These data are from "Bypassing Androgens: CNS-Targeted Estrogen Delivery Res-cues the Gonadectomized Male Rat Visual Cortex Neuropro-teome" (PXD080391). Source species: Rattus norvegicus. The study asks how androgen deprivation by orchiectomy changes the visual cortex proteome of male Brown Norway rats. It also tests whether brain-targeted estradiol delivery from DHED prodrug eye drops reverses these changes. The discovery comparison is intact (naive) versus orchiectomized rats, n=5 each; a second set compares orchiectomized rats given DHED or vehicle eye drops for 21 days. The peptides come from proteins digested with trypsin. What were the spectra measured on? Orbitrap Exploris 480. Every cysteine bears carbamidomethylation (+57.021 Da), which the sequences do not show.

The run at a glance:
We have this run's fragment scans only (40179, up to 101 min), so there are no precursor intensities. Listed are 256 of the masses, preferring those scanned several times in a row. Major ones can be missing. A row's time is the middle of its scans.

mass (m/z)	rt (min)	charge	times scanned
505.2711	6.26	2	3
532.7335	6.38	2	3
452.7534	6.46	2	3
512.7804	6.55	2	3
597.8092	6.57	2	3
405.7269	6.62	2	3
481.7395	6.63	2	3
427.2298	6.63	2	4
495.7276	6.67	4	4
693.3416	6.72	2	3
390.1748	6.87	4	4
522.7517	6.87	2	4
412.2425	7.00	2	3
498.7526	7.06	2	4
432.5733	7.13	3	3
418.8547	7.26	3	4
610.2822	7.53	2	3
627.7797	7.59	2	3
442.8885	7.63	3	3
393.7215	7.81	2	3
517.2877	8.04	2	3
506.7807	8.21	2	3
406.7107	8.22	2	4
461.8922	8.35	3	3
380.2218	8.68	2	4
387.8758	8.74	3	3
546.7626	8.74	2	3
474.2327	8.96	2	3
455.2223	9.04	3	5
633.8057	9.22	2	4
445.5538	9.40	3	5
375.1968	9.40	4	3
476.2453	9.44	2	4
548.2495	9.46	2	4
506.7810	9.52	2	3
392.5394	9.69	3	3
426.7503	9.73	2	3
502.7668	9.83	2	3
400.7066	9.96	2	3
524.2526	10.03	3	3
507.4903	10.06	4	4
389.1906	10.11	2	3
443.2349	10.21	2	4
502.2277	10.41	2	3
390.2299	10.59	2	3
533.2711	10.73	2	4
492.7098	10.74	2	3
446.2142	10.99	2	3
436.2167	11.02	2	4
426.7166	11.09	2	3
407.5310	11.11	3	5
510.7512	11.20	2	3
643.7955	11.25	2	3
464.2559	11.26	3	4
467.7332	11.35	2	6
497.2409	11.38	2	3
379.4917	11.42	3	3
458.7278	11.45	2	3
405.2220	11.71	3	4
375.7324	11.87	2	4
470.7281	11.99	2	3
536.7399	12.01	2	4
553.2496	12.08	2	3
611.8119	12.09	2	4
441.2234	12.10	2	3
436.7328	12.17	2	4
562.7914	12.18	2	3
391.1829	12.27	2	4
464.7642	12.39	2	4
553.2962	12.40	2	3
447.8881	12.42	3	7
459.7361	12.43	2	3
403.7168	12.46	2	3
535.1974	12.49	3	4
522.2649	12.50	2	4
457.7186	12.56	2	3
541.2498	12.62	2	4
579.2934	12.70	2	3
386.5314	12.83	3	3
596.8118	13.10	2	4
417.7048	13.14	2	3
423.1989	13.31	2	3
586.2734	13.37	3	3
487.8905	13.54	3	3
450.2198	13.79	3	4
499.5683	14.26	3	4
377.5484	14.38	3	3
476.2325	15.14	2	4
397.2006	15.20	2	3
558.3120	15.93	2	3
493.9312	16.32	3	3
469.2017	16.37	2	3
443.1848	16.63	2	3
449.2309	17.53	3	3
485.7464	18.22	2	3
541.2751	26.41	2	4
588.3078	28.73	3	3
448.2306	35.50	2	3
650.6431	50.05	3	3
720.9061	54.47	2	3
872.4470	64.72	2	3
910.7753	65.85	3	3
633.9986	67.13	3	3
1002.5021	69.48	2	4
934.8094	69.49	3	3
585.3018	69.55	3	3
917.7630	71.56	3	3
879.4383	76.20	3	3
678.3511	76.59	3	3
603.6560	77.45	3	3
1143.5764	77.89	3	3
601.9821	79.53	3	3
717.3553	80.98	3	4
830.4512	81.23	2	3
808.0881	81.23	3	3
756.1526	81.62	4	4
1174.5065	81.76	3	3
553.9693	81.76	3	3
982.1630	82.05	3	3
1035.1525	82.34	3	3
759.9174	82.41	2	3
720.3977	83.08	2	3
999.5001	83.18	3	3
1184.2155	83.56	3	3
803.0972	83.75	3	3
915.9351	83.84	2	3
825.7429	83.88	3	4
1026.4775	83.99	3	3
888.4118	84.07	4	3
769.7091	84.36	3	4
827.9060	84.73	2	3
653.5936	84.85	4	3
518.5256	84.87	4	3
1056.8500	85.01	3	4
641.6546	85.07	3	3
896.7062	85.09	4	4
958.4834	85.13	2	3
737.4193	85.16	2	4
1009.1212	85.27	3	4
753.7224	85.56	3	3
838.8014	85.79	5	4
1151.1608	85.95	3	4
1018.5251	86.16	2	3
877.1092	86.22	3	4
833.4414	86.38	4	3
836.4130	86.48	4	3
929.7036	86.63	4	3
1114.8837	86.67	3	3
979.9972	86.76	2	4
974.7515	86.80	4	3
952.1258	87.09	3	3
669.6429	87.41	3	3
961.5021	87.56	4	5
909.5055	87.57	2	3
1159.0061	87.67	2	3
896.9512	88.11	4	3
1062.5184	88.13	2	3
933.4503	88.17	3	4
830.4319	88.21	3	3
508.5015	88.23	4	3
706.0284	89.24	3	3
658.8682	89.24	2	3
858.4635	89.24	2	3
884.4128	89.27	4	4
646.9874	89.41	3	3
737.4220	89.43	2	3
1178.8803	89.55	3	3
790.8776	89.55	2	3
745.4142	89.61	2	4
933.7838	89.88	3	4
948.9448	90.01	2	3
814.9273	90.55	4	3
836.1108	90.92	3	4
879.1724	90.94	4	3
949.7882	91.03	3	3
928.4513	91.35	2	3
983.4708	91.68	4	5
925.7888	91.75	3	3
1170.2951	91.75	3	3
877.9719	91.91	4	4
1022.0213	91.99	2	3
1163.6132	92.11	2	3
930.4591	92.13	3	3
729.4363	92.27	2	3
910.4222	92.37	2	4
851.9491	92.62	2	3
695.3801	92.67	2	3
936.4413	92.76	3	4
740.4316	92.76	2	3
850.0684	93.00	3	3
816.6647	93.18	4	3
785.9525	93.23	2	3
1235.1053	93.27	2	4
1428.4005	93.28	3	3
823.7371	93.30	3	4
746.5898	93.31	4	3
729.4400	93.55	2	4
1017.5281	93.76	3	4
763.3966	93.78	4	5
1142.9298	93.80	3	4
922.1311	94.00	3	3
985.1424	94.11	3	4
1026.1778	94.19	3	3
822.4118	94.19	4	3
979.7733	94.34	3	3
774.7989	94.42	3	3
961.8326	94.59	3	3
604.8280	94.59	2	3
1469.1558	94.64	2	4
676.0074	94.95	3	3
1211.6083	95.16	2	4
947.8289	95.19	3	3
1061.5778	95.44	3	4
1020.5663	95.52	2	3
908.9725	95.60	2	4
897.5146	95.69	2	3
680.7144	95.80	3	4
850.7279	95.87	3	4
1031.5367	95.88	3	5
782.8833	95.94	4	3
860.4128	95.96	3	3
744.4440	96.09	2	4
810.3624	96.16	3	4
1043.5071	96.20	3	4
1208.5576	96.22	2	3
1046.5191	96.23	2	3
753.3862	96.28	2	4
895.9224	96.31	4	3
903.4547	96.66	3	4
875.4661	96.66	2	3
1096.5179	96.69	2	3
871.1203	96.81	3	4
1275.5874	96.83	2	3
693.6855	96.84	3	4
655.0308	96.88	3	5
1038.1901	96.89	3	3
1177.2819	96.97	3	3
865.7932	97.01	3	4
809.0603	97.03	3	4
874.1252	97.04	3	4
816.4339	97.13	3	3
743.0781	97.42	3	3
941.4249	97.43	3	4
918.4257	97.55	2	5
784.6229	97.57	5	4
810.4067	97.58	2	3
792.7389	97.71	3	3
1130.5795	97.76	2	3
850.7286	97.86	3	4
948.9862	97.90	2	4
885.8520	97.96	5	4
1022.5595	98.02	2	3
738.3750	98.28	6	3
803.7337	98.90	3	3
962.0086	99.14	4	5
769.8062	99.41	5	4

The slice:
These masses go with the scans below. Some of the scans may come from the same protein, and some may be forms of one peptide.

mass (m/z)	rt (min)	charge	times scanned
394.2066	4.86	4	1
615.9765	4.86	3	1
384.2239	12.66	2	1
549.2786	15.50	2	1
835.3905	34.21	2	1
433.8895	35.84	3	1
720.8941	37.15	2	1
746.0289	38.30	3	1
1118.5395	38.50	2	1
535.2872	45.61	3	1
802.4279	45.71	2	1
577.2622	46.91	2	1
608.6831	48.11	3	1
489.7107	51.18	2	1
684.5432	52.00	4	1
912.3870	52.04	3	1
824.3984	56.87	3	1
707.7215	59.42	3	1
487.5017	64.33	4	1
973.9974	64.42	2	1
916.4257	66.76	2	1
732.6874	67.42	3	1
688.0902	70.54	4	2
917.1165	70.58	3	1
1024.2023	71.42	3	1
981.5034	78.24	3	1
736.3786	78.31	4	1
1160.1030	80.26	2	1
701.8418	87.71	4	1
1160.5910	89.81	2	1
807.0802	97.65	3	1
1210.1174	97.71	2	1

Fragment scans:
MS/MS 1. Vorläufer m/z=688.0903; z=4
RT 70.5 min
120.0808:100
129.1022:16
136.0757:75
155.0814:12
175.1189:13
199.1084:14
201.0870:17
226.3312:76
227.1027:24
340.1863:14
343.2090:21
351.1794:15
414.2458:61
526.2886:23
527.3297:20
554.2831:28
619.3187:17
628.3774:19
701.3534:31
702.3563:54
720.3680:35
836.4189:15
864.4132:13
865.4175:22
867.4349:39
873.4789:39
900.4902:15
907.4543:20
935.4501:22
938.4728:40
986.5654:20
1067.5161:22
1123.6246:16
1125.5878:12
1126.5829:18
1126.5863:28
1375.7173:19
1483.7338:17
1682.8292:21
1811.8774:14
Proposed sequence: DRYALTFAEAQEACHLSSATIAAPR
Reliability: firm, 99%
From: Neurocan core protein (Ncan, P55067)
Peak labels: 120.0808 = Imm-F, 136.0757 = Imm-Y, 414.2458 = y4, 702.3563 = b6-H2O, 938.4728 = b8, 867.4349 = b7, 873.4789 = y9, 720.3680 = b6, 1067.5161 = b9, 343.2090 = y3, 1682.8292 = y16, 527.3297 = y5, 986.5654 = y10, 628.3774 = y6, 201.0870 = int AE, 1483.7338 = y14, 619.3187 = b5, 1123.6246 = y11, 1811.8774 = y17, 175.1189 = y1
Further peaks fit a co-eluting peptide: RHPYFYAPELLYYAEK (3+), giving 554.2831 = b4, 701.3534 = b5, 864.4132 = b6, 935.4501 = b7, 1125.5878 = y9

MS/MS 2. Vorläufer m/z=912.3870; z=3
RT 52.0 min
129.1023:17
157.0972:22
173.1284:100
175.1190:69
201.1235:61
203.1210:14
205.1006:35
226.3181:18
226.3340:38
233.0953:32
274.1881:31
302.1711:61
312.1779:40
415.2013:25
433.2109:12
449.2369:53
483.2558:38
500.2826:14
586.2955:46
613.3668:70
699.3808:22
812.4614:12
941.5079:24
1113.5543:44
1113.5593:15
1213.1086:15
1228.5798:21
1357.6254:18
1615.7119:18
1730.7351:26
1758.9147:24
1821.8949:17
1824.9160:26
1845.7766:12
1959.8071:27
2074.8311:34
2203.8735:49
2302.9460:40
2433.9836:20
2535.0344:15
Proposed sequence: SLTMVEDNDDEEEDGDELLHHHR
Reliability: firm, 99%
From: Prelamin-A/C (Lmna, P48679)
Peak labels: 173.1284 = a2, 175.1190 = y1, 201.1235 = b2, 302.1711 = b3, 449.2369 = y3, 2203.8735 = y18, 586.2955 = y4, 1113.5543 = y9, 2302.9460 = y19, 312.1779 = y2, 205.1006 = int TM-CO, 2074.8311 = y17, 233.0953 = int TM, 1959.8071 = y16, 1730.7351 = y14, 415.2013 = b4-H2O, 941.5079 = y7, 699.3808 = y5, 1228.5798 = y10, 2433.9836 = y20, 1615.7119 = y13, 1357.6254 = y11, 2535.0344 = y21, 812.4614 = y6, 433.2109 = b4, 1845.7766 = y15

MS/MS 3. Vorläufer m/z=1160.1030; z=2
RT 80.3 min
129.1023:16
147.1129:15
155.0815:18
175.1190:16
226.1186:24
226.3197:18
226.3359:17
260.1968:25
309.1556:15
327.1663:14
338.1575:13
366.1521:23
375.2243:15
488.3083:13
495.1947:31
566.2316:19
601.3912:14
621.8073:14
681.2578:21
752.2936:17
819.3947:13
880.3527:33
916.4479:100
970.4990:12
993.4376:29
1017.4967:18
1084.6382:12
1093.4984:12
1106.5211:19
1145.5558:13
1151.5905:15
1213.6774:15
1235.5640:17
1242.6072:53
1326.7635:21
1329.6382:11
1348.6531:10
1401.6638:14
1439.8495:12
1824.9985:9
Proposed sequence: NGGHEADAQILELNQQLLDLK
Reliability: firm, 99%
From: Microtubule-associated protein RP/EB family member 3 (Mapre3, Q5XIT1)
Peak labels: 916.4479 = b17²⁺, 880.3527 = b9, 495.1947 = b5, 993.4376 = b10, 260.1968 = y2, 366.1521 = b4, 681.2578 = b7, 1326.7635 = y11, 566.2316 = b6, 1106.5211 = b11, 1235.5640 = b12, 752.2936 = b8, 129.1023 = y1-H2O, 375.2243 = y3, 147.1129 = y1, 1151.5905 = p-NH3²⁺, 1213.6774 = y10, 601.3912 = y5, 488.3083 = y4, 338.1575 = a4, 1439.8495 = y12, 1084.6382 = y9, 1348.6531 = b13, 1824.9985 = y16

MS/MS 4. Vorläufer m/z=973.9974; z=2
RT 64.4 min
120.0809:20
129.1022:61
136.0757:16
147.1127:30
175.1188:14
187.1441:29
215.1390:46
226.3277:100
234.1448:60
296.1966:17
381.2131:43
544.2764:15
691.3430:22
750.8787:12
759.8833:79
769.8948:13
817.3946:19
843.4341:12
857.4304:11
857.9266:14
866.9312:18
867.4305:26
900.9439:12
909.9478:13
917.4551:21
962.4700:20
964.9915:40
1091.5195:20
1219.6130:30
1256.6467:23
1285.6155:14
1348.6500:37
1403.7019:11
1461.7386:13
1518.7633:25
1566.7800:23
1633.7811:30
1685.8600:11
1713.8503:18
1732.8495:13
Proposed sequence: LTVDGLEKERDFYFSK
Reliability: firm, 99%
From: Microtubule-associated protein RP/EB family member 3 (Mapre3, Q5XIT1)
Peak labels: 759.8833 = y12²⁺, 129.1022 = y1-H2O, 234.1448 = y2, 215.1390 = b2, 381.2131 = y3, 964.9915 = p-H2O²⁺, 1348.6500 = y10, 1219.6130 = y9, 1633.7811 = y13, 147.1127 = y1, 187.1441 = a2, 867.4305 = y14²⁺ iso1, 1518.7633 = y12, 1256.6467 = b11, 1566.7800 = b13, 691.3430 = y5, 917.4551 = y15²⁺, 962.4700 = y7, 1091.5195 = y8, 120.0809 = Imm-F, 817.3946 = y13²⁺, 866.9312 = y14²⁺, 1713.8503 = b14, 296.1966 = b3-H2O, 136.0757 = Imm-Y, 544.2764 = y4, 857.9266 = y14-H2O²⁺, 1461.7386 = y11, 1732.8495 = y14, 900.9439 = b15²⁺, 750.8787 = y12-H2O²⁺, 857.4304 = b14²⁺, 1685.8600 = a14

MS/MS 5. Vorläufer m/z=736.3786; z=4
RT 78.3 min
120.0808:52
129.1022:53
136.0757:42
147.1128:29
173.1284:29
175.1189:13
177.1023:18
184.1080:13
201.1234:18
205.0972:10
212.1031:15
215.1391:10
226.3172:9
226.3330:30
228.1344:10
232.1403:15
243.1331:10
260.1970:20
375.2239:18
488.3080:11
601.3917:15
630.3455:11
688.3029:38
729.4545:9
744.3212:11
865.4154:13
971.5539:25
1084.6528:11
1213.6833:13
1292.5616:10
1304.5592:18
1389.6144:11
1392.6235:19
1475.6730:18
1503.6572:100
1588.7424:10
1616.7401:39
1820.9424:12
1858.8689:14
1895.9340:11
Against scan 3, this peptide measures about 623.29 Da heavier. Shared peaks include that scan's y1, y2, y3, y4, y5 and y10. Moved by the same mass: that scan's b7 to 1304.5592 (b13 here), b9 to 1503.6572 (b15 here), b10 to 1616.7401 (b16 here), b12 to 1858.8689 (b18 here).
Proposed sequence: NPPSARN[Deamidated]GGHEADAQILELNQQLLDLK
Reliability: fair, 80%
From: Microtubule-associated protein RP/EB family member 3 (Mapre3, Q5XIT1), if the peptide is right
Peak labels: 1503.6572 = b15, 129.1022 = y1-H2O, 1616.7401 = b16, 688.3029 = b14²⁺, 147.1128 = y1, 971.5539 = y8, 260.1970 = y2, 1304.5592 = b13, 375.2239 = y3, 212.1031 = b2, 601.3917 = y5, 1858.8689 = b18, 184.1080 = a2, 865.4154 = b17²⁺, 1213.6833 = y10, 488.3080 = y4, 215.1391 = int LE-CO, 228.1344 = int LN, 1588.7424 = a16, 243.1331 = int LE, 729.4545 = y6

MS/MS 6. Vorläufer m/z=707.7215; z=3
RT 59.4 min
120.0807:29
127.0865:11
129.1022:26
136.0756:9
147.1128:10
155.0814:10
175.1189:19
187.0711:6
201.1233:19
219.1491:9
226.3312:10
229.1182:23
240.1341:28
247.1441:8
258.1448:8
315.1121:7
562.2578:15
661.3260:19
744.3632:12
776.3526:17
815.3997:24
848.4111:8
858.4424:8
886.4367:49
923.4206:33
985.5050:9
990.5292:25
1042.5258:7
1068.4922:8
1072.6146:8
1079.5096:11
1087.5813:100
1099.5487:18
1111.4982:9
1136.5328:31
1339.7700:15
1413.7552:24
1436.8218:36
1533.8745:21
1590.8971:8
Proposed sequence: GTVLCGPPPAVENASLVGVRK
Reliability: good, 90%
From: Neurocan core protein (Ncan, P55067)
Peak labels: 1436.8218 = y14, 240.1341 = b3-H2O, 129.1022 = y1-H2O, 1533.8745 = y15, 1339.7700 = y13, 147.1128 = y1, 1590.8971 = y16, 258.1448 = b3, 1072.6146 = y10
Further peaks fit a co-eluting peptide: RGTGGVDTAAVGGVFDVSNADR (3+), giving 175.1189 = y1, 562.2578 = y5, 661.3260 = y6, 744.3632 = b8, 776.3526 = y7, 815.3997 = b9, 886.4367 = b10, 923.4206 = y8, 985.5050 = b11, 1042.5258 = b12, 1079.5096 = y10, 1099.5487 = b13, 1136.5328 = y11

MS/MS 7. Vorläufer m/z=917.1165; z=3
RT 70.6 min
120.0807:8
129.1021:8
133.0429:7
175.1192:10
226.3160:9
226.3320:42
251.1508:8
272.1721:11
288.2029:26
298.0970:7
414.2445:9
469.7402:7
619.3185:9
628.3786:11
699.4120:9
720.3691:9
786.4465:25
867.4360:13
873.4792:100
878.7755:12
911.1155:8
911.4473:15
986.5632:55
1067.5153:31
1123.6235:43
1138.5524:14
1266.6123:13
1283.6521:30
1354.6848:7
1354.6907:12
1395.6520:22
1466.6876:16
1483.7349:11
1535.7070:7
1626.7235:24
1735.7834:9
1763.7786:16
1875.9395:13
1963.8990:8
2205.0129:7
Same neutral mass as scan 1, in a different charge state and at about the same time. Recurring here: that scan's b9, y1, y4, y6, y9, y10, y11 and y14.
Proposed sequence: DRYALTFAEAQEACHLSSATIAAPR
Reliability: firm, 99%
From: Neurocan core protein (Ncan, P55067)
Peak labels: 873.4792 = y9, 986.5632 = y10, 1123.6235 = y11, 1067.5153 = b9, 1283.6521 = y12, 786.4465 = y8, 1626.7235 = b14, 1395.6520 = b12, 1466.6876 = b13, 1763.7786 = b15, 911.4473 = p-NH3³⁺, 1138.5524 = b10, 867.4360 = b7, 1266.6123 = b11, 878.7755 = y24³⁺, 1354.6907 = y13, 628.3786 = y6, 272.1721 = y2, 1483.7349 = y14, 175.1192 = y1, 699.4120 = y7, 619.3185 = b5, 1735.7834 = a15, 720.3691 = b6, 414.2445 = y4, 1963.8990 = b17, 911.1155 = p-H2O³⁺, 251.1508 = int HL, 120.0807 = Imm-F, 133.0429 = Imm-C(cam), 2205.0129 = b20-H2O, 298.0970 = int CH, 469.7402 = b8²⁺

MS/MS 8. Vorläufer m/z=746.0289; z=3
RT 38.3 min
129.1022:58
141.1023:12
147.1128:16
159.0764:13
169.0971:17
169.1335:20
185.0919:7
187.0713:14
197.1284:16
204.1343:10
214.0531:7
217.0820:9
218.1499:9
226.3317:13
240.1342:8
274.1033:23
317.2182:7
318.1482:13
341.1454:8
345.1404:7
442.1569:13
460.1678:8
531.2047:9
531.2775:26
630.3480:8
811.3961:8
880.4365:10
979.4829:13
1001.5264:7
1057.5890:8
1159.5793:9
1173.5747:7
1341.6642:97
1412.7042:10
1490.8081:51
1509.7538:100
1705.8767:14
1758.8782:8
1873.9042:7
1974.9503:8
Proposed sequence: ADTGDAPVPAPAGDQKDVPASEK
Reliability: firm, 99%
From: Nucleobindin-1 (Nucb1, Q63083)
Peak labels: 1509.7538 = y15, 1341.6642 = y13, 129.1022 = y1-H2O, 531.2775 = y5, 274.1033 = int DTG, 169.1335 = int PV-CO, 169.0971 = int AP, 147.1128 = y1, 197.1284 = int PV, 1705.8767 = y17, 187.0713 = b2, 159.0764 = a2, 442.1569 = b5-H2O, 141.1023 = int AP-CO, 1412.7042 = y14, 217.0820 = int DT, 531.2047 = b6, 341.1454 = int GDAP, 240.1342 = int APA, 460.1678 = b5, 630.3480 = y6, 1001.5264 = y9, 1873.9042 = b20, 345.1404 = b4, 1173.5747 = y11

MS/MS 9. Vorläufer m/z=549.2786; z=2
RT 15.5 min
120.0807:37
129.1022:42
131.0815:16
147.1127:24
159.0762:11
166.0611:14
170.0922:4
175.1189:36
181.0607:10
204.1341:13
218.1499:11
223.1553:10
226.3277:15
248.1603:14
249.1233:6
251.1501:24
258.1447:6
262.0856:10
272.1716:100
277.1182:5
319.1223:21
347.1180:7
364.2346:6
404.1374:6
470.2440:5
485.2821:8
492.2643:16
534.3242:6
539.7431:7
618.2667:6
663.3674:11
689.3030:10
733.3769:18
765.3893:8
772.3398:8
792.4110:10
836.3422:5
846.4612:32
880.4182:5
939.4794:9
Proposed sequence: SAFEETGKTK
Reliability: firm, 99%
From: Protein canopy homolog 3 (Cnpy3, G3V828)
Peak labels: 129.1022 = y1-H2O, 120.0807 = Imm-F, 147.1127 = y1, 131.0815 = a2, 248.1603 = y2, 663.3674 = y6, 159.0762 = b2, 792.4110 = y7, 939.4794 = y8, 534.3242 = y5, 470.2440 = y8²⁺

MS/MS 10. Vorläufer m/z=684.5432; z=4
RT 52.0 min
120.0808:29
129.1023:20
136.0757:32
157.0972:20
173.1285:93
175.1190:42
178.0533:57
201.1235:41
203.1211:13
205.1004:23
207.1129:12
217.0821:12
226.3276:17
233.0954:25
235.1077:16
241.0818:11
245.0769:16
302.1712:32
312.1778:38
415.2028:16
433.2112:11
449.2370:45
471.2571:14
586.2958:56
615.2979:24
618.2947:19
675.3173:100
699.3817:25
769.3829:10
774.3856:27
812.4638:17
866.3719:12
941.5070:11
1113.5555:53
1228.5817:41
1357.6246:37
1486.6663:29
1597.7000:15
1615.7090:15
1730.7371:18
Same neutral mass as scan 2, at another charge and at about the same time. Shared peaks include scan 2's y5, y6, y7, y9, y10, y11, y13 and y14.
Proposed sequence: SLTMVEDNDDEEEDGDELLHHHR
Reliability: firm, 99%
From: Prelamin-A/C (Lmna, P48679)
Peak labels: 173.1285 = a2, 586.2958 = y4, 1113.5555 = y9, 449.2370 = y3, 175.1190 = y1, 1228.5817 = y10, 201.1235 = b2, 312.1778 = y2, 1357.6246 = y11, 302.1712 = b3, 1486.6663 = y12, 699.3817 = y5, 233.0954 = int TM, 205.1004 = int TM-CO, 1730.7371 = y14, 812.4638 = y6, 415.2028 = b4-H2O, 245.0769 = int ED, 1597.7000 = y13-H2O, 1615.7090 = y13, 471.2571 = y7²⁺, 217.0821 = int ED-CO, 941.5070 = y7, 433.2112 = b4

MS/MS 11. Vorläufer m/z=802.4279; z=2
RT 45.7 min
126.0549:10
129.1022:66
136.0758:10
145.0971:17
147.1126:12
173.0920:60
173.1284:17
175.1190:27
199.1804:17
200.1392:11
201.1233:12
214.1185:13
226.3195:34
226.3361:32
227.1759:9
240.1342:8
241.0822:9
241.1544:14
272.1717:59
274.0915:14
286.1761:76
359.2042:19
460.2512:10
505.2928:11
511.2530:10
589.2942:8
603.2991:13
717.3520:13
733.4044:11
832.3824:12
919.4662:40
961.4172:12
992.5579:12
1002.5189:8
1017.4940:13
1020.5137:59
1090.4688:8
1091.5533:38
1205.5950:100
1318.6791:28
Proposed sequence: TALINATGEEVAMRK
Reliability: firm, 99%
From: Prelamin-A/C (Lmna, P48679)
Peak labels: 1205.5950 = y11, 286.1761 = b3, 129.1022 = y1-H2O, 173.0920 = b2, 1020.5137 = y9, 919.4662 = y8, 1091.5533 = y10, 1318.6791 = y12, 145.0971 = a2, 199.1804 = int LI-CO, 603.2991 = y11²⁺, 147.1126 = y1, 505.2928 = y4, 733.4044 = y6, 227.1759 = int LI

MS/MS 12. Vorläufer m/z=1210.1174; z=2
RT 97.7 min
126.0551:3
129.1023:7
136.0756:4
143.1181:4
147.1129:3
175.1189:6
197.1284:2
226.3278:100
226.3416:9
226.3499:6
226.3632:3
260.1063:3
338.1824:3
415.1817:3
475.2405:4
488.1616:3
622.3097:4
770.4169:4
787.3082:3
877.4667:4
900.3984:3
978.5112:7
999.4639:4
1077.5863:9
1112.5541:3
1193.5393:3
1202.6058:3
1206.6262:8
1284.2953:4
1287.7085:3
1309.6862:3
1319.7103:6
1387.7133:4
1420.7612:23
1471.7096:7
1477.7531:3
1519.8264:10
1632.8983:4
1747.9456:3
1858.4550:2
Proposed sequence: GIEDEQDLVTLEVTGVVFHYR
Reliability: good, 90%
From: Neurocan core protein (Ncan, P55067)
Peak labels: 1420.7612 = y12, 1519.8264 = y13, 1077.5863 = y9, 1206.6262 = y10, 978.5112 = y8, 1319.7103 = y11, 175.1189 = y1, 622.3097 = y4, 475.2405 = y3, 136.0756 = Imm-Y, 1632.8983 = y14, 143.1181 = a2, 999.4639 = b9, 877.4667 = y7, 900.3984 = b8, 338.1824 = y2, 488.1616 = int DEQD, 415.1817 = b4, 787.3082 = b7, 1747.9456 = y15

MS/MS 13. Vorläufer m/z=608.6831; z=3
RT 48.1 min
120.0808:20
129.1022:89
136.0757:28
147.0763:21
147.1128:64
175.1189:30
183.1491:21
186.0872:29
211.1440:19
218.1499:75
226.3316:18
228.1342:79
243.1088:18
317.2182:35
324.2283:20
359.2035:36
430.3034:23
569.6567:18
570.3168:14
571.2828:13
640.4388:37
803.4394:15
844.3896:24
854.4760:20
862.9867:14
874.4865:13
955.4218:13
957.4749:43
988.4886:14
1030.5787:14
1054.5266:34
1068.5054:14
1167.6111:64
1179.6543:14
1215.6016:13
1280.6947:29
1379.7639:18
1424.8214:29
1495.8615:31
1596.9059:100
Proposed sequence: VQTASGQRQDLPILVAK
Reliability: firm, 99%
From: Neurocan core protein (Ncan, P55067)
Peak labels: 1596.9059 = y15, 129.1022 = y1-H2O, 228.1342 = b2, 218.1499 = y2, 147.1128 = y1, 640.4388 = y6, 317.2182 = y3, 1495.8615 = y14, 1424.8214 = y13, 186.0872 = int GQ, 430.3034 = y4, 183.1491 = int LP-CO, 854.4760 = y16-NH3²⁺, 324.2283 = int LPI, 211.1440 = int LP, 862.9867 = y16²⁺

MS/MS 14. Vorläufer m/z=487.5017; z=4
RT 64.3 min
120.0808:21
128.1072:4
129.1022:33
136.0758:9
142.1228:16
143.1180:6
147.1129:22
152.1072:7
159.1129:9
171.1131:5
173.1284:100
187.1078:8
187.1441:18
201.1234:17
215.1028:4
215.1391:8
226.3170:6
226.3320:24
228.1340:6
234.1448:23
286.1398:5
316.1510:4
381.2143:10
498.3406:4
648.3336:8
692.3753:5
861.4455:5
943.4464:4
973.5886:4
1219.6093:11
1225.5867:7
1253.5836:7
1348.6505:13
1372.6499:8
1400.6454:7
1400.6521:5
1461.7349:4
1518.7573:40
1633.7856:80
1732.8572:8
The same neutral mass as scan 4, in a different charge state and at about the same time. The peaks in common include that scan's y2, y3, y9, y10, y11, y12, y13 and y14.
Proposed sequence: LTVDGLEKERDFYFSK
Reliability: firm, 99%
From: Microtubule-associated protein RP/EB family member 3 (Mapre3, Q5XIT1)
Peak labels: 173.1284 = int TV-CO, 1633.7856 = y13, 1518.7573 = y12, 129.1022 = y1-H2O, 234.1448 = y2, 147.1129 = y1, 120.0808 = Imm-F, 187.1441 = a2, 201.1234 = int TV, 1348.6505 = y10, 1219.6093 = y9, 381.2143 = y3, 136.0758 = Imm-Y, 1732.8572 = y14, 215.1391 = b2, 187.1078 = int VD-CO, 143.1180 = int GL-CO, 286.1398 = int DGL, 171.1131 = int GL, 215.1028 = int VD, 316.1510 = int TVD, 1461.7349 = y11

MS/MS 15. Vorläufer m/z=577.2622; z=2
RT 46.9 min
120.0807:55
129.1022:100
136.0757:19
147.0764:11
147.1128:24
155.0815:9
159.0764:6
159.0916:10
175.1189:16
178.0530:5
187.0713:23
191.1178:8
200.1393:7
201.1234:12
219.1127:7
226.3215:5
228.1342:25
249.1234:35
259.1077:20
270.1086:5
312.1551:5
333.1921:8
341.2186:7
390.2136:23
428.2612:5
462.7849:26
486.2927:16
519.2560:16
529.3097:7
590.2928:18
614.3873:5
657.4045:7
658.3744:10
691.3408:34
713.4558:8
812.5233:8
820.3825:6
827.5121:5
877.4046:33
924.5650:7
Proposed sequence: EFGETAEGWK
Reliability: firm, 99%
From: Nucleobindin-1 (Nucb1, Q63083)
Peak labels: 129.1022 = y1-H2O, 120.0807 = Imm-F, 249.1234 = a2, 691.3408 = y6, 877.4046 = y8, 147.1128 = y1, 187.0713 = int GE, 390.2136 = y3, 259.1077 = b2-H2O, 590.2928 = y5, 519.2560 = y4, 159.0916 = Imm-W, 333.1921 = y2, 159.0764 = int GE-CO, 820.3825 = y7
Further peaks fit a co-eluting peptide: LNLVVKPLEK (2+), giving 228.1342 = b2, 341.2186 = b3, 486.2927 = y4, 614.3873 = y5, 713.4558 = y6, 812.5233 = y7

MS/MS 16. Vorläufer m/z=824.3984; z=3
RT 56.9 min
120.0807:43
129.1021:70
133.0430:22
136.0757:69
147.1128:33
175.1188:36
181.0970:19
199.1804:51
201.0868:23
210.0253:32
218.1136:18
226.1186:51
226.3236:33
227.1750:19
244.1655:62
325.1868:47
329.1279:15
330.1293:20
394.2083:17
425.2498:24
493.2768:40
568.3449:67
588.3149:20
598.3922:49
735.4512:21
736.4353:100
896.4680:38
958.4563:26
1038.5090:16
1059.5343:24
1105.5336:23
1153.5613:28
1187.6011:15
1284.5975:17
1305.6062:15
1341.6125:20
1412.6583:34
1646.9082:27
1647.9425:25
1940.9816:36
Proposed sequence: LLDGDRGPNTGGMGAYCPAPQVPK
Reliability: good, 90%
From: Trifunctional purine biosynthetic protein adenosine-3 (Gart, A6JLG8)
Peak labels: 736.4353 = y7, 129.1021 = y1-H2O, 136.0757 = Imm-Y, 568.3449 = y5, 244.1655 = y2, 226.1186 = int PQ, 199.1804 = a2, 325.1868 = int PQV, 493.2768 = int PAPQV, 896.4680 = y8, 1412.6583 = b15, 147.1128 = y1, 1153.5613 = b12, 1059.5343 = y9, 133.0430 = Imm-C(cam), 1341.6125 = b14, 227.1750 = b2, 394.2083 = int PAPQ, 1284.5975 = b13, 329.1279 = int CPA

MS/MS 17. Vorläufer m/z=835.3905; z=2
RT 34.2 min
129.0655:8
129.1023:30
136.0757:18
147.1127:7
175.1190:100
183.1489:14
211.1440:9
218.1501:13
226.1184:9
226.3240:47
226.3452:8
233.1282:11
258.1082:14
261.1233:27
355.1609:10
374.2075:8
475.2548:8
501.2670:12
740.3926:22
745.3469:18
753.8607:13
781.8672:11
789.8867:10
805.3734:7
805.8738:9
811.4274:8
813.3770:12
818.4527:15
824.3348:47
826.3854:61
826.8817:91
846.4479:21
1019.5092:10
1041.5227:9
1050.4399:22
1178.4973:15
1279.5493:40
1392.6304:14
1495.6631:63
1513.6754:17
Proposed sequence: YPITQSRPGCYGDR
Reliability: good, 90%
From: Neurocan core protein (Ncan, P55067)
Peak labels: 175.1190 = y1, 826.8817 = p-NH3²⁺, 1495.6631 = b13, 826.3854 = p-H2O²⁺, 824.3348 = y7, 1279.5493 = y11-NH3, 261.1233 = b2, 1050.4399 = y9-NH3, 846.4479 = b7, 136.0757 = Imm-Y, 745.3469 = y13-NH3²⁺, 818.4527 = a7, 1178.4973 = y10-NH3, 1392.6304 = y12-NH3, 183.1489 = int PI-CO, 753.8607 = y13²⁺, 233.1282 = a2, 211.1440 = int PI, 475.2548 = b4, 374.2075 = b3

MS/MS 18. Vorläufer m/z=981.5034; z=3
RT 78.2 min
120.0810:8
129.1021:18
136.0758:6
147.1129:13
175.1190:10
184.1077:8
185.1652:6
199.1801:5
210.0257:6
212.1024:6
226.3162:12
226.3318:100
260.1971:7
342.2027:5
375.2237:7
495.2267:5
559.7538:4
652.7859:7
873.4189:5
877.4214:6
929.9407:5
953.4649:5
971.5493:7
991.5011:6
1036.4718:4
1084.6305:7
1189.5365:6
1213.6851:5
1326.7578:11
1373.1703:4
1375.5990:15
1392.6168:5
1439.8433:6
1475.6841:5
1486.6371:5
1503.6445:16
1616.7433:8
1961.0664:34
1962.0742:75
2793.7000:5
Compared with scan 3, the neutral mass is about 623.30 Da heavier. The peaks in common include that scan's y1, y2, y3, y9, y10, y11 and y12. Moved by the same mass: that scan's b6 to 1189.5365 (b12 here), b8 to 1375.5990 (b14 here), b9 to 1503.6445 (b15 here), b10 to 1616.7433 (b16 here).
Proposed sequence: NPPSARN[Deamidated]GGHEADAQILELNQQLLDLK
Reliability: good, 85%
From: Microtubule-associated protein RP/EB family member 3 (Mapre3, Q5XIT1)
Peak labels: 129.1021 = y1-H2O, 1503.6445 = b15, 1375.5990 = b14, 147.1129 = y1, 1326.7578 = y11, 184.1077 = a2, 1616.7433 = b16, 652.7859 = b13²⁺, 375.2237 = y3, 1084.6305 = y9, 260.1971 = y2, 971.5493 = y8, 212.1024 = b2, 1439.8433 = y12, 1189.5365 = b12, 1213.6851 = y10, 495.2267 = b10²⁺, 929.9407 = b18²⁺, 1486.6371 = b15-NH3, 342.2027 = int LLD, 559.7538 = b11²⁺

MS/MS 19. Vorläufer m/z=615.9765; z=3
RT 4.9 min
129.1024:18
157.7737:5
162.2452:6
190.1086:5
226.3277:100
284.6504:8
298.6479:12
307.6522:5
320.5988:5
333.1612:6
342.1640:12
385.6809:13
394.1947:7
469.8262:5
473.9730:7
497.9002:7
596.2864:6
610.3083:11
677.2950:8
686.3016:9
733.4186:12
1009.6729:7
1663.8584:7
Proposed sequence: GRASSHSSQSQGGGSVTKK
Reliability: good, 90%
From: Prelamin-A/C (Lmna, P48679)
Peak labels: 129.1024 = y1-H2O, 385.6809 = b8²⁺, 298.6479 = b6²⁺, 733.4186 = y8, 342.1640 = b7²⁺, 686.3016 = b15²⁺, 677.2950 = b15-H2O²⁺, 596.2864 = b6, 333.1612 = b7-H2O²⁺

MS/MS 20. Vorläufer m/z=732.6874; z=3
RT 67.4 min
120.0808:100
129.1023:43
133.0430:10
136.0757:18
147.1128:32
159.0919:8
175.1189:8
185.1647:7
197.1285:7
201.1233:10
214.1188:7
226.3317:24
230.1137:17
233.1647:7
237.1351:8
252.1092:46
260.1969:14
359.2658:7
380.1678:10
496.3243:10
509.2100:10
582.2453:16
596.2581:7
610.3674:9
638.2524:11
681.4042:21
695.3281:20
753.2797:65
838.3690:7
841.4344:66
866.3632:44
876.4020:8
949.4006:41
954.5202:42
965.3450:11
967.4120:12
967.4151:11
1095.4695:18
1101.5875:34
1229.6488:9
Proposed sequence: NHQEEDLTQFLCANHVLK
Reliability: firm, 99%
From: Protein canopy homolog 3 (Cnpy3, G3V828)
Peak labels: 120.0808 = Imm-F, 841.4344 = y7, 753.2797 = b6, 252.1092 = b2, 866.3632 = b7, 129.1023 = y1-H2O, 954.5202 = y8, 949.4006 = b8-H2O, 1101.5875 = y9, 147.1128 = y1, 681.4042 = y6, 1095.4695 = b9, 230.1137 = int TQ, 260.1969 = y2, 967.4120 = b8, 638.2524 = b5, 133.0430 = Imm-C(cam), 380.1678 = b3, 496.3243 = y4, 509.2100 = b4, 610.3674 = y5, 1229.6488 = y10, 237.1351 = int HV, 359.2658 = y3, 838.3690 = a7

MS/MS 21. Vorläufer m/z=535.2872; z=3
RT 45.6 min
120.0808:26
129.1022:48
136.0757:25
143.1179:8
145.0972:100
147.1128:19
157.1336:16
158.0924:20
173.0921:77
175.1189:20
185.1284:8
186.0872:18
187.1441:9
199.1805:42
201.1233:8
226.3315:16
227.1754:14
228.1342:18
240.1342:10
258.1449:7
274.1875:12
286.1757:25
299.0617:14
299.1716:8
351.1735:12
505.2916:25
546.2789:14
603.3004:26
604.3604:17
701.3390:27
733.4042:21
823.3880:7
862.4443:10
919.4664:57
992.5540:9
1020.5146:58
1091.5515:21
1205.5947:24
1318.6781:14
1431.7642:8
Same neutral mass as scan 11, in a different charge state and at about the same time. Shared peaks include scan 11's y4, y6, y8, y9, y10, y11, y11²⁺ and y12.
Proposed sequence: TALINATGEEVAMRK
Reliability: firm, 99%
From: Prelamin-A/C (Lmna, P48679)
Peak labels: 145.0972 = a2, 173.0921 = b2, 1020.5146 = y9, 919.4664 = y8, 129.1022 = y1-H2O, 199.1805 = int LI-CO, 603.3004 = y11²⁺, 505.2916 = y4, 286.1757 = b3, 1205.5947 = y11, 1091.5515 = y10, 733.4042 = y6, 158.0924 = int NA-CO, 147.1128 = y1, 228.1342 = int IN, 186.0872 = int NA, 604.3604 = y5, 157.1336 = int AL-CO, 1318.6781 = y12, 227.1754 = int LI, 546.2789 = y10²⁺, 862.4443 = y7, 1431.7642 = y13, 299.1716 = int INA, 185.1284 = int AL

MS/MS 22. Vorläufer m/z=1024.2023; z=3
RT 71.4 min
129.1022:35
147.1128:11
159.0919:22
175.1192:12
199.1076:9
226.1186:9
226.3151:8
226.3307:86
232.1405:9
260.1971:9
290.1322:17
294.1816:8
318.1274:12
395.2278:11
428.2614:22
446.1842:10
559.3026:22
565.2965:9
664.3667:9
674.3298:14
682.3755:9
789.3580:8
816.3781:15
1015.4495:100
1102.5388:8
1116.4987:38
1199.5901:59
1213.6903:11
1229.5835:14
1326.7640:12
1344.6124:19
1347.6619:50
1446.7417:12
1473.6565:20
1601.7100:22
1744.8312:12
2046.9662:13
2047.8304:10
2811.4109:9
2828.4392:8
Proposed sequence: KNPPSARN[Deamidated]GGHEADAQILELNQQLLDLK
Reliability: tentative, 40%
From: Microtubule-associated protein RP/EB family member 3 (Mapre3, Q5XIT1), if the peptide is right
Peak labels: 129.1022 = y1-H2O, 816.3781 = b16²⁺, 1229.5835 = b12-NH3, 1744.8312 = b17, 1326.7640 = y11, 147.1128 = y1, 1213.6903 = y10, 260.1971 = y2, 226.1186 = b2-NH3, 2811.4109 = b26, 2828.4392 = y26

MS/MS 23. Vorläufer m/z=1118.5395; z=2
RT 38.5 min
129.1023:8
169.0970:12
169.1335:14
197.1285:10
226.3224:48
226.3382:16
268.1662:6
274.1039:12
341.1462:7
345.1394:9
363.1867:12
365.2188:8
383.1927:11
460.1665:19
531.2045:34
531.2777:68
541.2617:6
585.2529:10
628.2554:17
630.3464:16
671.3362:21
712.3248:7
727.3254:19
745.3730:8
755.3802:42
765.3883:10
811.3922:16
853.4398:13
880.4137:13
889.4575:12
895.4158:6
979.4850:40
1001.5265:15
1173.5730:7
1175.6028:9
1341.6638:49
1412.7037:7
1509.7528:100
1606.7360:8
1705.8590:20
The same neutral mass as scan 8, at another charge and at about the same time. The peaks in common include scan 8's b6, y5, y6, y9, y11, y13, y14 and y15.
Proposed sequence: ADTGDAPVPAPAGDQKDVPASEK
Reliability: firm, 99%
From: Nucleobindin-1 (Nucb1, Q63083)
Peak labels: 1509.7528 = y15, 531.2777 = y5, 1341.6638 = y13, 755.3802 = y15²⁺, 531.2045 = b6, 671.3362 = y13²⁺, 727.3254 = b8, 460.1665 = b5, 628.2554 = b7, 630.3464 = y6, 1001.5265 = y9, 169.1335 = int PV-CO, 853.4398 = y17²⁺, 274.1039 = int DTG, 169.0970 = int AP, 363.1867 = y3, 383.1927 = int DAPV, 197.1285 = int PV, 345.1394 = b4, 129.1023 = y1-H2O, 365.2188 = int APVP, 1606.7360 = b17, 745.3730 = y7, 1173.5730 = y11, 1412.7037 = y14, 341.1462 = int GDAP, 895.4158 = b10, 268.1662 = int APV

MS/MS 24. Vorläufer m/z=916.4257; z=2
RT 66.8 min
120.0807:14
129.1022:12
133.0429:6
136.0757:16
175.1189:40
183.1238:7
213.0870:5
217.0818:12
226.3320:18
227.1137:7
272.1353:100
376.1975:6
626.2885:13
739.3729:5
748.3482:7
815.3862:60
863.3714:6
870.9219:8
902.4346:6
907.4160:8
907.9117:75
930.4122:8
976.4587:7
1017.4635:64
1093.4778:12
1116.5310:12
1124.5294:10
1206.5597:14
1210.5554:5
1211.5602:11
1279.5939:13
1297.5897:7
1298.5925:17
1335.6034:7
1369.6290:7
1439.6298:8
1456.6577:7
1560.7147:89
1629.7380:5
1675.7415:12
Proposed sequence: RDPQELYDVYCFAR
Reliability: firm, 99%
From: Neurocan core protein (Ncan, P55067)
Peak labels: 272.1353 = b2, 1560.7147 = y12, 907.9117 = p-NH3²⁺, 1017.4635 = b8, 815.3862 = y6, 175.1189 = y1, 136.0757 = Imm-Y, 1206.5597 = y9, 120.0807 = Imm-F, 626.2885 = b5, 1279.5939 = b10, 1116.5310 = b9, 1675.7415 = y13, 1093.4778 = y8, 1439.6298 = b11, 930.4122 = y7, 907.4160 = p-H2O²⁺, 1335.6034 = y10, 902.4346 = b7, 376.1975 = y3-NH3, 133.0429 = Imm-C(cam), 213.0870 = int DP, 739.3729 = b6
Further peaks fit a co-eluting peptide: TDASSASSFLDSDELER (2+), giving 217.0818 = b2, 748.3482 = y6, 863.3714 = y7, 976.4587 = y8, 1210.5554 = y10, 1297.5897 = y11

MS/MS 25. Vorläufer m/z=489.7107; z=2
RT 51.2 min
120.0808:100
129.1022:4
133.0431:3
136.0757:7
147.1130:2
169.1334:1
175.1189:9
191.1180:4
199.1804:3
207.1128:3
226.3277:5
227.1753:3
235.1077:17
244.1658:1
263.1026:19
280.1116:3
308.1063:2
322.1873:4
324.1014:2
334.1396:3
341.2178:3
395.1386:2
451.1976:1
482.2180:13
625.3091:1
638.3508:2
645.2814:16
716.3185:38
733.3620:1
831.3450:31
Proposed sequence: FDAYCFR
Reliability: firm, 99%
From: Neurocan core protein (Ncan, P55067)
Peak labels: 120.0808 = Imm-F, 716.3185 = y5, 831.3450 = y6, 263.1026 = b2, 235.1077 = a2, 645.2814 = y4, 482.2180 = y3, 175.1189 = y1, 136.0757 = Imm-Y, 322.1873 = y2, 133.0431 = Imm-C(cam), 280.1116 = int CF-CO, 334.1396 = b3, 395.1386 = int AYC, 324.1014 = int YC, 308.1063 = int CF

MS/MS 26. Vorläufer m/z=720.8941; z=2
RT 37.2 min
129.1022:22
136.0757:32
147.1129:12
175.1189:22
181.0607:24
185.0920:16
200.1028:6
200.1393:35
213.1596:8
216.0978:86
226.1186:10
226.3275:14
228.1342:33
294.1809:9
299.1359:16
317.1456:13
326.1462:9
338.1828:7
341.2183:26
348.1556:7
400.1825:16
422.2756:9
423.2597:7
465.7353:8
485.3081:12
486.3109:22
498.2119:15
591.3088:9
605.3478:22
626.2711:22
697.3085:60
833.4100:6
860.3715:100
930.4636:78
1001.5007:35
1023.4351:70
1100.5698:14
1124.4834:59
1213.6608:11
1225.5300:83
Proposed sequence: QVLVAPGNAGTASAGK
Reliability: good, 90%
From: Trifunctional purine biosynthetic protein adenosine-3 (Gart, A6JLG8)
Peak labels: 930.4636 = y11, 1001.5007 = y12, 200.1393 = a2, 228.1342 = b2, 341.2183 = b3, 129.1022 = y1-H2O, 1100.5698 = y13, 147.1129 = y1, 1213.6608 = y14, 226.1186 = int APG, 591.3088 = y7, 422.2756 = b4-H2O, 465.7353 = y11²⁺, 423.2597 = b4-NH3, 833.4100 = y10
Further peaks fit a co-eluting peptide: SQTTYYAQCYR (2+), giving 175.1189 = y1, 216.0978 = b2, 317.1456 = b3, 338.1828 = y2, 498.2119 = y3, 626.2711 = y4, 697.3085 = y5, 860.3715 = y6, 1023.4351 = y7, 1124.4834 = y8, 1225.5300 = y9

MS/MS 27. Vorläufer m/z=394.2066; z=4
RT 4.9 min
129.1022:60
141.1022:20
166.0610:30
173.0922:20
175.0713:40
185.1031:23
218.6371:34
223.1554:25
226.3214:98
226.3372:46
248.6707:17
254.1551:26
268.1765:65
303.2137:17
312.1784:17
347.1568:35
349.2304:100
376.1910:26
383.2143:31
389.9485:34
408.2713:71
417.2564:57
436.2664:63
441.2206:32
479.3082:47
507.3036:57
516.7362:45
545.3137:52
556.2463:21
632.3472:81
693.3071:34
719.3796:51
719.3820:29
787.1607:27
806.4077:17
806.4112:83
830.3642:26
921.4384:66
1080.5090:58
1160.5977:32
Proposed sequence: KRPAAEDSSSQNKR
Reliability: firm, 99%
From: Cyclin-dependent kinase inhibitor 1B (Cdkn1b, A0ABK0LCD0)
Peak labels: 806.4112 = y7, 632.3472 = y5, 921.4384 = y8, 268.1765 = b2-NH3, 436.2664 = b4-NH3, 507.3036 = b5-NH3, 417.2564 = y3, 545.3137 = y4, 719.3796 = y6, 516.7362 = y9-H2O²⁺, 175.0713 = int SS, 389.9485 = p-NH3⁴⁺, 218.6371 = b4-NH3²⁺, 254.1551 = b5-NH3²⁺, 376.1910 = b7-NH3²⁺, 303.2137 = y2

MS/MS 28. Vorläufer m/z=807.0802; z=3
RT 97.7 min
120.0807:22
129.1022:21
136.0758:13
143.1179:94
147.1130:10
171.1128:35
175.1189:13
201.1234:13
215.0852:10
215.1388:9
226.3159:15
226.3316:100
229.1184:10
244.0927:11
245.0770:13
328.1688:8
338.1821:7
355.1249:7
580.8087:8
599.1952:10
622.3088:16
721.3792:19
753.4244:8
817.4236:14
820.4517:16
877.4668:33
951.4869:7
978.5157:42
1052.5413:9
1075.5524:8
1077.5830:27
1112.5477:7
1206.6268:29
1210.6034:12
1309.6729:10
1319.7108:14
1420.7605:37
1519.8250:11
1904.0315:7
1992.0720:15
Same neutral mass as scan 12, in a different charge state and at about the same time. Recurring here: scan 12's y4, y7, y8, y9, y10, y11, y12 and y13.
Proposed sequence: GIEDEQDLVTLEVTGVVFHYR
Reliability: good, 90%
From: Neurocan core protein (Ncan, P55067)
Peak labels: 143.1179 = a2, 978.5157 = y8, 1420.7605 = y12, 171.1128 = b2, 877.4668 = y7, 1206.6268 = y10, 1077.5830 = y9, 120.0807 = Imm-F, 721.3792 = y5, 820.4517 = y6, 622.3088 = y4, 1319.7108 = y11, 136.0758 = Imm-Y, 245.0770 = int ED, 175.1189 = y1, 201.1234 = int VT, 1519.8250 = y13, 244.0927 = int QD, 229.1184 = int DL, 215.1388 = int TL, 338.1821 = y2

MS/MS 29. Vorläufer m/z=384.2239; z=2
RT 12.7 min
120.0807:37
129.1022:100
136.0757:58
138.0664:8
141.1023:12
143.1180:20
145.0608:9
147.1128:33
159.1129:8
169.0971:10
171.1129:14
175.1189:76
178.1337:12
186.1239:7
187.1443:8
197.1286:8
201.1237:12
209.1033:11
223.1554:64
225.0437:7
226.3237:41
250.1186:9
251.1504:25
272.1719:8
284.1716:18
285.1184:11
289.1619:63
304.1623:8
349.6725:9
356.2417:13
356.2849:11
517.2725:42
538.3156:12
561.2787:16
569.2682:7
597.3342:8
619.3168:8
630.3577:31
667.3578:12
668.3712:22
Proposed sequence: VAEALHK
Reliability: good, 90%
From: Putative monooxygenase p33MONOX (P33monox, Q5U2R6)
Peak labels: 129.1022 = y1-H2O, 147.1128 = y1, 668.3712 = y6, 143.1180 = a2, 284.1716 = y2, 171.1129 = b2, 597.3342 = y5

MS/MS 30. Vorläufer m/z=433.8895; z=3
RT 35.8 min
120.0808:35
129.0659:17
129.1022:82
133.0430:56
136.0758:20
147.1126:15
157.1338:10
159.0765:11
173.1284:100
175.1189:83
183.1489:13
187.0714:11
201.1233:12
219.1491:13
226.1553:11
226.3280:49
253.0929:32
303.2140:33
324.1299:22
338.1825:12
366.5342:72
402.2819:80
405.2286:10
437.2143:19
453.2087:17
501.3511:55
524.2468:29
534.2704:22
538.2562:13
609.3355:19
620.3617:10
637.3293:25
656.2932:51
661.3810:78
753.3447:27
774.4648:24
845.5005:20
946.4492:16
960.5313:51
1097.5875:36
Proposed sequence: GAPKPSPMEVMR
Reliability: good, 90%
From: Putative monooxygenase p33MONOX (P33monox, Q5U2R6)
Peak labels: 175.1189 = y1, 534.2704 = y4, 129.0659 = b2, 946.4492 = y8, 405.2286 = y3
Further peaks fit a co-eluting peptide: SLHDALCVVKR (3+), giving 201.1233 = b2, 303.2140 = y2, 338.1825 = b3, 402.2819 = y3, 453.2087 = b4, 501.3511 = y4, 524.2468 = b5, 637.3293 = b6, 661.3810 = y5, 774.4648 = y6, 845.5005 = y7, 960.5313 = y8, 1097.5875 = y9

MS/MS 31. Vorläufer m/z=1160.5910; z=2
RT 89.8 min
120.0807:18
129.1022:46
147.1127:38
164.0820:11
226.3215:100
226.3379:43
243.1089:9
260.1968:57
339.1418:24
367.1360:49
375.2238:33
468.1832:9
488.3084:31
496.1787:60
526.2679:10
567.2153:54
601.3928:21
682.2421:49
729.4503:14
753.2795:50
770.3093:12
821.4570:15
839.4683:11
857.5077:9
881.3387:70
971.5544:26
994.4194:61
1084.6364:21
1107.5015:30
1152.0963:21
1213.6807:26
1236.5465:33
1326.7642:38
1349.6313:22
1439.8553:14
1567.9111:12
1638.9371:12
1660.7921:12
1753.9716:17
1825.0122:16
Against scan 3, the neutral mass is about 0.98 Da heavier. Recurring here: that scan's y3, y4, y5, y9, y10, y11, y12 and y16. Moved by the same mass: scan 3's b4 to 367.1360, b5 to 496.1787, b6 to 567.2153, b7 to 682.2421, b8 to 753.2795.
Proposed sequence: N[Deamidated]GGHEADAQILELNQQLLDLK
Reliability: good, 95%
From: Microtubule-associated protein RP/EB family member 3 (Mapre3, Q5XIT1)
Peak labels: 881.3387 = b9, 994.4194 = b10, 496.1787 = b5, 260.1968 = y2, 567.2153 = b6, 753.2795 = b8, 367.1360 = b4, 682.2421 = b7, 129.1022 = y1-H2O, 147.1127 = y1, 1326.7642 = y11, 375.2238 = y3, 1236.5465 = b12, 488.3084 = y4, 1107.5015 = b11, 1213.6807 = y10, 971.5544 = y8, 339.1418 = a4, 1349.6313 = b13, 1084.6364 = y9, 601.3928 = y5, 1753.9716 = y15, 1825.0122 = y16, 729.4503 = y6, 1439.8553 = y12, 1638.9371 = y14, 1567.9111 = y13, 468.1832 = a5, 857.5077 = y7, 243.1089 = int NQ

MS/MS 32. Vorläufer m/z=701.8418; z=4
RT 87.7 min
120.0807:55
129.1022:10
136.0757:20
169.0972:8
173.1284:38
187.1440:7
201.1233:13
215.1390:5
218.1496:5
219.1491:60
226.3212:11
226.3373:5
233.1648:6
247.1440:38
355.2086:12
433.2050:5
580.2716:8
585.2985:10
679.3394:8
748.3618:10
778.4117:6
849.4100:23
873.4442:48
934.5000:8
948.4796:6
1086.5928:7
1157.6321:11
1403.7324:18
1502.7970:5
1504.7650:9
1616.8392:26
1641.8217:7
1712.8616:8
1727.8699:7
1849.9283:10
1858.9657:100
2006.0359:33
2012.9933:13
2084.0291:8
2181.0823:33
Proposed sequence: TVEMYPAYTEEELKRFEEELAAR
Reliability: tentative, 60%
From: Nucleobindin-1 (Nucb1, Q63083), if the peptide is right
Peak labels: 120.0807 = Imm-F, 173.1284 = a2, 2181.0823 = y18, 136.0757 = Imm-Y, 2012.9933 = y16, 201.1233 = b2, 1849.9283 = y15, 2084.0291 = y17, 433.2050 = int PAYT
Further peaks fit a co-eluting peptide: VFLENVIRDAVTYTEHAK (3+), giving 218.1496 = y2, 247.1440 = b2, 355.2086 = y3, 585.2985 = y5, 748.3618 = y6, 849.4100 = y7, 948.4796 = y8, 1086.5928 = b9, 1157.6321 = b10, 1403.7324 = y12, 1502.7970 = y13, 1616.8392 = y14, 1858.9657 = y16, 2006.0359 = y17

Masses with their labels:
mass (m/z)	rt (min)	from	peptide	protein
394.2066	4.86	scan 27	KRPAAEDSSSQNKR	Cdkn1b
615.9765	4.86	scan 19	GRASSHSSQSQGGGSVTKK	Lmna
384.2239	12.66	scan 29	VAEALHK	P33monox
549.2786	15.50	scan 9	SAFEETGKTK	Cnpy3
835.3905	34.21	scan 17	YPITQSRPGCYGDR	Ncan
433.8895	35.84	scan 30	GAPKPSPMEVMR	P33monox
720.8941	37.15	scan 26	QVLVAPGNAGTASAGK	Gart
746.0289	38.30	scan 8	ADTGDAPVPAPAGDQKDVPASEK	Nucb1
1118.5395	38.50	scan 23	ADTGDAPVPAPAGDQKDVPASEK	Nucb1
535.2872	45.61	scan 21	TALINATGEEVAMRK	Lmna
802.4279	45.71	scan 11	TALINATGEEVAMRK	Lmna
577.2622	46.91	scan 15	EFGETAEGWK	Nucb1
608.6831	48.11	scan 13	VQTASGQRQDLPILVAK	Ncan
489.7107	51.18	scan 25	FDAYCFR	Ncan
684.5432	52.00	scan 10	SLTMVEDNDDEEEDGDELLHHHR	Lmna
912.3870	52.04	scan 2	SLTMVEDNDDEEEDGDELLHHHR	Lmna
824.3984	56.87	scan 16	LLDGDRGPNTGGMGAYCPAPQVPK	Gart
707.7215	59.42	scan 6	GTVLCGPPPAVENASLVGVRK	Ncan
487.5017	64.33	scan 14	LTVDGLEKERDFYFSK	Mapre3
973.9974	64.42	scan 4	LTVDGLEKERDFYFSK	Mapre3
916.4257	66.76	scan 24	RDPQELYDVYCFAR	Ncan
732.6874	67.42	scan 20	NHQEEDLTQFLCANHVLK	Cnpy3
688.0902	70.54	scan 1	DRYALTFAEAQEACHLSSATIAAPR	Ncan
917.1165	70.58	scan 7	DRYALTFAEAQEACHLSSATIAAPR	Ncan
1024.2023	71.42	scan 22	KNPPSARN[Deamidated]GGHEADAQILELNQQLLDLK (only a guess)	Mapre3, if the peptide is right
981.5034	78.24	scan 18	NPPSARN[Deamidated]GGHEADAQILELNQQLLDLK	Mapre3
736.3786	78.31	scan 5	NPPSARN[Deamidated]GGHEADAQILELNQQLLDLK (uncertain)	Mapre3, if the peptide is right
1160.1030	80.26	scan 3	NGGHEADAQILELNQQLLDLK	Mapre3
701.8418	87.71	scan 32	TVEMYPAYTEEELKRFEEELAAR (uncertain)	Nucb1, if the peptide is right
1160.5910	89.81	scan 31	N[Deamidated]GGHEADAQILELNQQLLDLK	Mapre3
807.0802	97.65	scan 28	GIEDEQDLVTLEVTGVVFHYR	Ncan
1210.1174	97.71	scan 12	GIEDEQDLVTLEVTGVVFHYR	Ncan

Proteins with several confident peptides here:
- Scans 1, 6, 7, 12, 13, 17, 24, 25 and 28: 7 peptides of Neurocan core protein (Ncan, P55067). These scans cover residues 80-96, 144-164, 168-192, 217-230, 242-255, 350-356 and 1152-1172 of its 1257 residues.
- Scans 2, 10, 11, 19 and 21: 3 peptides of Prelamin-A/C (Lmna, P48679). These scans cover residues 400-418, 528-542 and 546-568 of its 665 residues.
- Scans 3, 4, 14, 18 and 31: 3 peptides of Microtubule-associated protein RP/EB family member 3 (Mapre3, Q5XIT1). These scans cover residues 187-229 of its 281 residues. Scans 5 and 22 may belong here too.
- Scans 8, 15 and 23: 2 peptides of Nucleobindin-1 (Nucb1, Q63083). These scans cover residues 324-333 and 420-442 of its 459 residues. Scan 32 may belong here too.
- Scans 9 and 20: 2 peptides of Protein canopy homolog 3 (Cnpy3, G3V828). These scans cover residues 145-154 and 267-284 of its 361 residues.
- Scans 16 and 26: 2 peptides of Trifunctional purine biosynthetic protein adenosine-3 (Gart, A6JLG8). These scans cover residues 29-44 and 221-244 of its 1010 residues.
- Scans 29 and 30: 2 peptides of Putative monooxygenase p33MONOX (P33monox, Q5U2R6). These scans cover residues 149-155 and 245-256 of its 304 residues.